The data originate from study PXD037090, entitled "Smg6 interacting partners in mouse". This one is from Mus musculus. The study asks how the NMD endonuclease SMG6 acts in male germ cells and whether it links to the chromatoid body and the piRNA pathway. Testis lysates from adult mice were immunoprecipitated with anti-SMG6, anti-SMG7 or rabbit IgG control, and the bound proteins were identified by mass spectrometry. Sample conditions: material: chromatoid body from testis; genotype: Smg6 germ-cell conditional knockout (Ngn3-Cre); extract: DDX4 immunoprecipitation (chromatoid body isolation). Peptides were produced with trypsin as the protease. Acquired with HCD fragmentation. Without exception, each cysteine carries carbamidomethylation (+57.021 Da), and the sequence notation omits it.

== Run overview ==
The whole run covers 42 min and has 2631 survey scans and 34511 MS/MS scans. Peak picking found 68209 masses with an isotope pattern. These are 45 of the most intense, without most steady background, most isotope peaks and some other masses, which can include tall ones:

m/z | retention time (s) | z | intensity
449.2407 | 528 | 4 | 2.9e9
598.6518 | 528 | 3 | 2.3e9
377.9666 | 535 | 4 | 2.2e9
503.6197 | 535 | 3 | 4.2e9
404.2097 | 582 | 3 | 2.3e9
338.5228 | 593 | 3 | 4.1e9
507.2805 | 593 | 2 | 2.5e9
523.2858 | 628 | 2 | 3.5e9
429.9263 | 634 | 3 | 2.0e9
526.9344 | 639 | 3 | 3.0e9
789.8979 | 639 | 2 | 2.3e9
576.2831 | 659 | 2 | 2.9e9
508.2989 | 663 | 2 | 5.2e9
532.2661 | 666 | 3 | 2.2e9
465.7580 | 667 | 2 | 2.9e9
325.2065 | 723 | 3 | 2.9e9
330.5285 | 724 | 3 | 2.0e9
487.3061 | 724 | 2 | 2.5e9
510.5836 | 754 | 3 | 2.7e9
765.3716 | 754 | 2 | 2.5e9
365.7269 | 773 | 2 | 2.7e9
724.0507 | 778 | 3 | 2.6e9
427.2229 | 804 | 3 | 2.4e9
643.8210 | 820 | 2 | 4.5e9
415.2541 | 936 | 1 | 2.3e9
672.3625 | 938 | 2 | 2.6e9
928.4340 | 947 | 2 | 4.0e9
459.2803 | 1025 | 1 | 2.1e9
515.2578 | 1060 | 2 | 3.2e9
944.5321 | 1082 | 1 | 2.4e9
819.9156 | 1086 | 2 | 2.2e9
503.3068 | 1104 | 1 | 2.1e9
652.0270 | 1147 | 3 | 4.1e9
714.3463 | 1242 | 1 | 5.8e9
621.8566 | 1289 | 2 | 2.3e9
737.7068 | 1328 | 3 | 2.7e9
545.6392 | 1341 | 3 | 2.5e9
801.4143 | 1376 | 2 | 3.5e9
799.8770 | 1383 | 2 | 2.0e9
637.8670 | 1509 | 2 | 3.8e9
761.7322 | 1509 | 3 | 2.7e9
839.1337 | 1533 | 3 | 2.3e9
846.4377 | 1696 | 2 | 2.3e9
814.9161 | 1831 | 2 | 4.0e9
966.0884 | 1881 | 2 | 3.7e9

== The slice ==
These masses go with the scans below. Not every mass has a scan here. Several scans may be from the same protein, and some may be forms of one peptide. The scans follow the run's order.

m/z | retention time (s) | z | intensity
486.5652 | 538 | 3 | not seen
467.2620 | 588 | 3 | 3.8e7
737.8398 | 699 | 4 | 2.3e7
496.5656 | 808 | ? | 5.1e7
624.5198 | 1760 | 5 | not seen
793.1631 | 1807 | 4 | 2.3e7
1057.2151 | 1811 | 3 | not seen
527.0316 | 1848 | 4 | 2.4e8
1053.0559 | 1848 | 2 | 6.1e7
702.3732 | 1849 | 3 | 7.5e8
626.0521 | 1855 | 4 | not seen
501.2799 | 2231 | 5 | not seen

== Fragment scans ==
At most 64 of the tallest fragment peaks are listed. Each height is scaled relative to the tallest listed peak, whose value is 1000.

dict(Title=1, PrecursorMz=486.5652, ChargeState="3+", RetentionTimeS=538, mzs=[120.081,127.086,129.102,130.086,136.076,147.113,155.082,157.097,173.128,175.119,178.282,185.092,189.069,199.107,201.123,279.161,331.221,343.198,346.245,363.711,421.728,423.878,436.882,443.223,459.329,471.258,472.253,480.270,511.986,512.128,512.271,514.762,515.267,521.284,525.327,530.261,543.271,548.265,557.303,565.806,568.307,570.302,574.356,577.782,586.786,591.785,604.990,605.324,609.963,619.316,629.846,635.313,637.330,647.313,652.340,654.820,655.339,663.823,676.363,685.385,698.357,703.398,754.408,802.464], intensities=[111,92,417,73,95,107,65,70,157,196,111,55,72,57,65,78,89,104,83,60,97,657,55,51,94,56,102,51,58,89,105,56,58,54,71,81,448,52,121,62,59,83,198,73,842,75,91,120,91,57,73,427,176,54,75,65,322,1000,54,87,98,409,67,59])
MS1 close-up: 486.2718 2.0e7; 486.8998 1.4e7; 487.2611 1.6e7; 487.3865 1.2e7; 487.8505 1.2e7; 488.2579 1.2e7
Labelled peaks:
175.12  y1
189.07  b2
279.16  y4²⁺
331.22  y2
421.73  y7²⁺
423.88  y12³⁺
514.76  y9²⁺
515.27  y9²⁺ isotope
543.27  y10²⁺
577.78  y11-H2O²⁺
586.79  y11²⁺
635.31  y12²⁺
654.82  y13-H2O²⁺
663.82  y13²⁺
Matches: {"MGPSGGEGVEPERR": "99%"}
Source protein: LIM and SH3 domain protein 1 (Lasp1, Q61792)
Looks chimeric with: TPKGPSSVEDIKAK, charge 3, m/z 486.27; its peaks: y1 147.11, b2 199.11, y3 346.25, y4 459.33, b6 568.31, y5 574.36, b7 655.34, y6 703.40, b8 754.41, y7 802.46

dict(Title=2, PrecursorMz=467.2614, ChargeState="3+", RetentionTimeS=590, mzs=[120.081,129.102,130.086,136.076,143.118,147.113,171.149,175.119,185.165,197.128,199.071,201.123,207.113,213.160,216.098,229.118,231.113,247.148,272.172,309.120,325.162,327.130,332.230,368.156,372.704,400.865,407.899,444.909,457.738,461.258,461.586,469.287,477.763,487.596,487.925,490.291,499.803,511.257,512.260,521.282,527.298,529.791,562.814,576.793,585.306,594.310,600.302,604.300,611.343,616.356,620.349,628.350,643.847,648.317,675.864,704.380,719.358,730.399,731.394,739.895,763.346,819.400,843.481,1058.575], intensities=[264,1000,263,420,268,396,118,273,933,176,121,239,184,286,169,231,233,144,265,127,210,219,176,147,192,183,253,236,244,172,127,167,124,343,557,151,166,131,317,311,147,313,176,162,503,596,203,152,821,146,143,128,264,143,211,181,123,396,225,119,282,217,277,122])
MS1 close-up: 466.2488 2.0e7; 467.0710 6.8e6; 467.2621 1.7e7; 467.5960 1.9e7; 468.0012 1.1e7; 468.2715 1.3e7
Labelled peaks:
120.08  immonium F
129.10  y1-H2O
130.09  y1-NH3
147.11  y1
185.17  a2
213.16  b2
332.23  y3
461.26  prec-H2O³⁺
461.59  prec-NH3³⁺
469.29  y4
477.76  y8-NH3²⁺
512.26  internal-INFH
521.28  y9-NH3²⁺
529.79  y9²⁺
585.31  y10-H2O²⁺
594.31  y10²⁺
616.36  y5
643.85  y11²⁺
730.40  y6
843.48  y7
1058.58  y9
Matches: {"IVESQINFHGKK": "99%"}
Source protein: Deleted in azoospermia-like (Dazl, Q64368)

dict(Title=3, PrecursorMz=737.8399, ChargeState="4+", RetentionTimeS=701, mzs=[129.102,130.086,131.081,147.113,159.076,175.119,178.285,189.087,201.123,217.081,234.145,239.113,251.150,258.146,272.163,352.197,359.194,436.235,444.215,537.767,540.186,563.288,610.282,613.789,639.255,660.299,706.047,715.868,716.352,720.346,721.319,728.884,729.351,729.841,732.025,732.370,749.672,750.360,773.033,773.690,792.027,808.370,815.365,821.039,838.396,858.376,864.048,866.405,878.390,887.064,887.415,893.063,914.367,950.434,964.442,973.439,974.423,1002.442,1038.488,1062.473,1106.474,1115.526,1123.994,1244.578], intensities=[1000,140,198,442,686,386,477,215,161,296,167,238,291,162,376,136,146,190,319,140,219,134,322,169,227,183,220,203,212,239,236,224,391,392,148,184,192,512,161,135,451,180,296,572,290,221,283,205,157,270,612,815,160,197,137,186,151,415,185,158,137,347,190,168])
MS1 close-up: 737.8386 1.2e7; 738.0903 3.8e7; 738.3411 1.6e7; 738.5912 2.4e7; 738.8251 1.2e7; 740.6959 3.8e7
Labelled peaks:
129.10  y1-H2O
130.09  y1-NH3
131.08  a2
147.11  y1
159.08  b2
189.09  internal-ST
201.12  internal-LS
217.08  internal-SE
258.15  internal-GLS
272.16  b3
359.19  b4
436.24  y4
444.22  y8²⁺
613.79  y11-NH3²⁺
750.36  y7
773.03  y22³⁺
792.03  y23³⁺
808.37  y15²⁺
821.04  y24³⁺
864.05  y25³⁺
887.42  y8
893.06  y26³⁺
964.44  y18-H2O²⁺
973.44  y18²⁺
1002.44  y9
1115.53  y10
Matches: {"TGLSESGAGDKSQDDSGLQLDHGQESTTK": "99%"}
Source protein: PWWP domain-containing DNA repair factor 3A (Pwwp3a, Q6DID5)

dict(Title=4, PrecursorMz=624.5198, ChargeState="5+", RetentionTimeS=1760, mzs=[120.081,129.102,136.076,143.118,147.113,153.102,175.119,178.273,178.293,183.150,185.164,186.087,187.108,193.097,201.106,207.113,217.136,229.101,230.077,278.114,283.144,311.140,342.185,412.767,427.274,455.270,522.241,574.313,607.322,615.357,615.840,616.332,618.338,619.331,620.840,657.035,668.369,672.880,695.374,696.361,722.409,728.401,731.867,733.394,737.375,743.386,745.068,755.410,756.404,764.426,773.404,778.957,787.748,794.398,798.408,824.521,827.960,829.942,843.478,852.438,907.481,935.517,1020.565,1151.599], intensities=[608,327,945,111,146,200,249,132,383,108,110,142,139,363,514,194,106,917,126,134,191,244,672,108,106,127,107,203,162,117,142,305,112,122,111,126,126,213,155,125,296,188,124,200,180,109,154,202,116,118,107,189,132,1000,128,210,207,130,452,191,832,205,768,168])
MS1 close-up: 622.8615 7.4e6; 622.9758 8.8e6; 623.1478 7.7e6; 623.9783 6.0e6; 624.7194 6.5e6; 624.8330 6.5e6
Labelled peaks:
120.08  immonium F
129.10  y1-H2O
136.08  immonium Y
147.11  y1
193.10  a2
278.11  b3
657.04  y17³⁺
695.37  y18³⁺
733.39  y19³⁺
764.43  y13²⁺
787.75  y20³⁺
843.48  y7
935.52  y16²⁺
Matches: {"GYGFVSFYNDVDVQKIVESQINFHGKK": "90%"}
Source protein: Deleted in azoospermia-like (Dazl, Q64368)

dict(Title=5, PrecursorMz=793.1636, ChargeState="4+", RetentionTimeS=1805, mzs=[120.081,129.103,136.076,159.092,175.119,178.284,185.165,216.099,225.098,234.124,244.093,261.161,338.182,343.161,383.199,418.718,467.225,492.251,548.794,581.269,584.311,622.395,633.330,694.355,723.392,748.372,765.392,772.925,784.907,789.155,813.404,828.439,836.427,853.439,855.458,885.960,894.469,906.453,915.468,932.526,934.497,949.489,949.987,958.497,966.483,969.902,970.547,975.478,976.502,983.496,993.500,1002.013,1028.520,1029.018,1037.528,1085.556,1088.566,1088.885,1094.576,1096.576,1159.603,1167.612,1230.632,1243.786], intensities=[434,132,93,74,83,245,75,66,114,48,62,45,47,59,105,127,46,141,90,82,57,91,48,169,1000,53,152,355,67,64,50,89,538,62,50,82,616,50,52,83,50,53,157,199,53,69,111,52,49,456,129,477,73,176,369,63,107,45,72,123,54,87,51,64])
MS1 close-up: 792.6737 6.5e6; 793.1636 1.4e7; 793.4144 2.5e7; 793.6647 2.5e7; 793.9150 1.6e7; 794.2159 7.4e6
Labelled peaks:
120.08  immonium F
136.08  immonium Y
175.12  y1
216.10  internal-SQ
225.10  b2
244.09  internal-EN
261.16  internal-FL
338.18  b3
343.16  internal-NEV
383.20  b7²⁺
418.72  b8²⁺
467.23  b4
492.25  b9²⁺
548.79  b10²⁺
581.27  b5
584.31  b11²⁺
694.36  b6
723.39  y12²⁺
765.39  b7
772.93  y13²⁺
813.40  b15²⁺
828.44  y14-H2O²⁺
836.43  b8
885.96  y15-NH3²⁺
894.47  y15²⁺
949.99  y16-NH3²⁺
958.50  y16²⁺
983.50  b9
993.50  y17-NH3²⁺
1002.01  y17²⁺
1028.52  y18-H2O²⁺
1029.02  y18-NH3²⁺
1037.53  y18²⁺
1085.56  y19-NH3²⁺
1096.58  b10
1159.60  y9-NH3
1167.61  b11
Matches: {"SHIENIAAFLASQNEVPATPLEELTYRR": "99%"}
Source protein: PWWP domain-containing DNA repair factor 3A (Pwwp3a, Q6DID5)

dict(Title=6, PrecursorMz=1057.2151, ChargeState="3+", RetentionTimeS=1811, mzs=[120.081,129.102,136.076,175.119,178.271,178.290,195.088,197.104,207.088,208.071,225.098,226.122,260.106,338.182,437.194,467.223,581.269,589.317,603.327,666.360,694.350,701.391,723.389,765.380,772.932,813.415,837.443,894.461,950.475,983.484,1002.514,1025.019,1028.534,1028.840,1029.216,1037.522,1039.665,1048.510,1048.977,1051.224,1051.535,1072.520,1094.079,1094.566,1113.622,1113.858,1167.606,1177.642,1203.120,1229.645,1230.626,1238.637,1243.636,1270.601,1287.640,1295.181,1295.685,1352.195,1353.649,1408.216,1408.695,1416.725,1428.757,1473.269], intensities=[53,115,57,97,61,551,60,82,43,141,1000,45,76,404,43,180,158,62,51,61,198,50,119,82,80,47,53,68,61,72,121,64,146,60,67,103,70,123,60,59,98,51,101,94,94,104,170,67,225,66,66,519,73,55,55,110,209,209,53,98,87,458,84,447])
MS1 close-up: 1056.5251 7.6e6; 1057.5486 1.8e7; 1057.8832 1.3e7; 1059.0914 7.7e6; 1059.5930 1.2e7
The same neutral mass as scan 5, at another charge and at about the same time. Recurring here: scan 5's b9, b11, b15²⁺, y1, y12²⁺, y13²⁺, y15²⁺ and y18²⁺.
Labelled peaks:
120.08  immonium F
136.08  immonium Y
175.12  y1
197.10  a2
207.09  b2-H2O
225.10  b2
338.18  b3
467.22  b4
581.27  b5
666.36  y11-NH3²⁺
694.35  b6
723.39  y12²⁺
765.38  b7
772.93  y13²⁺
813.42  b15²⁺
837.44  y6
894.46  y15²⁺
983.48  b9
1028.53  y18-H2O²⁺
1037.52  y18²⁺
1051.22  prec-H2O³⁺
1051.54  prec-NH3³⁺
1094.08  y19²⁺
1167.61  b11
1203.12  y21²⁺
1229.65  y22-H2O²⁺
1238.64  y22²⁺
1295.18  y23²⁺
1295.69  y23²⁺ isotope
1352.20  y24²⁺
1408.22  y25-NH3²⁺
1416.73  y25²⁺
1428.76  y12-NH3
1473.27  y26²⁺
Matches: {"SHIENIAAFLASQNEVPATPLEELTYRR": "99%"}
Source protein: PWWP domain-containing DNA repair factor 3A (Pwwp3a, Q6DID5)

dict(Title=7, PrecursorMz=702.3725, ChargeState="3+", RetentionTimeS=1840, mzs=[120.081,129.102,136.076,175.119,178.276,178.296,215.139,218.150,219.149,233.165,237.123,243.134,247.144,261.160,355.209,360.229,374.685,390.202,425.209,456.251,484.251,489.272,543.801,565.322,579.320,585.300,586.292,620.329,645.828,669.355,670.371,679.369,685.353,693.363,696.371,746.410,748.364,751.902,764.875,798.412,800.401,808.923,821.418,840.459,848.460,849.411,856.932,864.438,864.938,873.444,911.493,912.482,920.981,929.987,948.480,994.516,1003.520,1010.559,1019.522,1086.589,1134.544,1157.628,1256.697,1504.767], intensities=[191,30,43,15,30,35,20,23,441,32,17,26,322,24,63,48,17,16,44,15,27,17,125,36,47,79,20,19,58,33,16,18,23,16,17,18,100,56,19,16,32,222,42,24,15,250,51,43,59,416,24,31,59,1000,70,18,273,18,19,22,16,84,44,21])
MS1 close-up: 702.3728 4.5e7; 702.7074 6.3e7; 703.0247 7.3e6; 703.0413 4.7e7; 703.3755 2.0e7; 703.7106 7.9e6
Labelled peaks:
120.08  immonium F
129.10  y1-H2O
136.08  immonium Y
215.14  internal-LE-CO
218.15  y2
219.15  a2
233.17  internal-FL-CO
243.13  internal-LE
247.14  b2
261.16  internal-FL
355.21  y3
360.23  b3
374.69  y6²⁺
390.20  internal-FLE
425.21  y7²⁺
484.25  y4
489.27  b4
543.80  b9²⁺
579.32  b10²⁺
585.30  y5
586.29  b5-NH3
620.33  y16³⁺
645.83  y11²⁺
669.36  y17³⁺
670.37  b12-H2O²⁺
685.35  b6-NH3
693.36  y12-H2O²⁺
696.37  prec-H2O³⁺
748.36  y6
751.90  y13²⁺
808.92  y14²⁺
849.41  y7
864.44  y15-H2O²⁺
864.94  y15-NH3²⁺
873.44  y15²⁺
920.98  y16-H2O²⁺
929.99  y16²⁺
948.48  y8
994.52  y17-H2O²⁺
1003.52  y17²⁺
1019.52  y9
1086.59  b9
1134.54  y10
1157.63  b10
1256.70  b11
Matches: {"VFLENVIRDAVTYTEHAK": "99%"}
Source protein: Histone H4 (H4c1, P62806)

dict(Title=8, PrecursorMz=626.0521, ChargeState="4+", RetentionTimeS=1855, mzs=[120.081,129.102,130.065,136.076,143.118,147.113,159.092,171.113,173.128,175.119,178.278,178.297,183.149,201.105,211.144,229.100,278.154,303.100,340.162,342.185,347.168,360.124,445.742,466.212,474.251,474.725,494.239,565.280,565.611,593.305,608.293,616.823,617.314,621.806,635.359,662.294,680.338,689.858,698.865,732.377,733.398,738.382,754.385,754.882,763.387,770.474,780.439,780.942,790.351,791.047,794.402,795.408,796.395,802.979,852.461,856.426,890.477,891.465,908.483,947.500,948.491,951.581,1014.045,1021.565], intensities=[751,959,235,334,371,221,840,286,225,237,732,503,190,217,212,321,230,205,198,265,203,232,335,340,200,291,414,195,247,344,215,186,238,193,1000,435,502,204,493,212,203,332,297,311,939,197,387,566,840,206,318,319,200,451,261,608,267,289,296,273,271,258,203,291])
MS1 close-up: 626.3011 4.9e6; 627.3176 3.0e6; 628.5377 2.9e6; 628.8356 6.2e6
Labelled peaks:
120.08  immonium F
129.10  y1-H2O
147.11  y1
159.09  immonium W
278.15  y2
635.36  y5
662.29  b6
689.86  y11-H2O²⁺
698.87  y11²⁺
754.39  y12-H2O²⁺
754.88  y12-H2O²⁺ isotope
763.39  y12²⁺
790.35  b7
856.43  y13²⁺
Matches: {"GGFREDQWEEEFDKIPLFMK": "90%"}
Source protein: Tetratricopeptide repeat protein 4 (Ttc4, Q8R3H9)

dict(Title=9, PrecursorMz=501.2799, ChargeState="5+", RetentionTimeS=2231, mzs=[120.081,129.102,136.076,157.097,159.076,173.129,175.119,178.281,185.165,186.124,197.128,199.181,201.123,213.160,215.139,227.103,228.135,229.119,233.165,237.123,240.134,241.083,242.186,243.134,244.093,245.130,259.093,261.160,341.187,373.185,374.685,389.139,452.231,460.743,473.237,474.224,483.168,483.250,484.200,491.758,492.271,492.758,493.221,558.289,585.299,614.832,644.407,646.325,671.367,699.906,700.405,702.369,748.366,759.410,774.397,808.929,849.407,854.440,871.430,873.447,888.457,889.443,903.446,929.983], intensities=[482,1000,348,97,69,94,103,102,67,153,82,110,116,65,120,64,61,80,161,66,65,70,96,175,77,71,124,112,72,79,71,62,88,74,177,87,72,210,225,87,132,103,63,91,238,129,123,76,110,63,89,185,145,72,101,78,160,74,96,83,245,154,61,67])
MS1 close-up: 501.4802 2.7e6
Compared with scan 7, this peptide measures about 397.27 Da heavier. Recurring here: scan 7's y5, y6, y6²⁺, y7, y14²⁺, y15²⁺ and y16²⁺. Moved by the same mass: that scan's b2 to 644.41 (b6 here).
Labelled peaks:
120.08  immonium F
129.10  a2
136.08  immonium Y
157.10  b2
201.12  y2-NH3
242.19  a3
374.69  y6²⁺
585.30  y5
644.41  b6
702.37  y12²⁺
748.37  y6
808.93  y14²⁺
849.41  y7
873.45  y15²⁺
929.98  y16²⁺
Matches: {"GVLKVFLENVIRDAVTYTEHAK": "90%"}
Source protein: Histone H4 (H4c1, P62806)

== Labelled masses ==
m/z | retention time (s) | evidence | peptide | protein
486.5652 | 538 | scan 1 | MGPSGGEGVEPERR | Lasp1
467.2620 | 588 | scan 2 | IVESQINFHGKK | Dazl
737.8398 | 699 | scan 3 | TGLSESGAGDKSQDDSGLQLDHGQESTTK | Pwwp3a
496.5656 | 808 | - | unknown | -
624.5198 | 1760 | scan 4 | GYGFVSFYNDVDVQKIVESQINFHGKK | Dazl
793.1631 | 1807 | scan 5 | SHIENIAAFLASQNEVPATPLEELTYRR | Pwwp3a
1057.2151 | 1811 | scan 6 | SHIENIAAFLASQNEVPATPLEELTYRR | Pwwp3a
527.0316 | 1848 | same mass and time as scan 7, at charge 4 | VFLENVIRDAVTYTEHAK | H4c1
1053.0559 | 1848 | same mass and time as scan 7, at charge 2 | VFLENVIRDAVTYTEHAK | H4c1
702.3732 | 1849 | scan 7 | VFLENVIRDAVTYTEHAK | H4c1
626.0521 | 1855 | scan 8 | GGFREDQWEEEFDKIPLFMK | Ttc4
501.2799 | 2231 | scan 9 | GVLKVFLENVIRDAVTYTEHAK | H4c1

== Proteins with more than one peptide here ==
- Scans 2 and 4: 2 peptides of Deleted in azoospermia-like (Dazl, Q64368). These scans cover residues 81-107 of its 298 residues.
- Scans 3, 5 and 6: 2 peptides of PWWP domain-containing DNA repair factor 3A (Pwwp3a, Q6DID5). These scans cover residues 62-89 and 182-210 of its 682 residues.
- Scans 7 and 9: 2 peptides of Histone H4 (H4c1, P62806). These scans cover residues 57-78 of its 103 residues.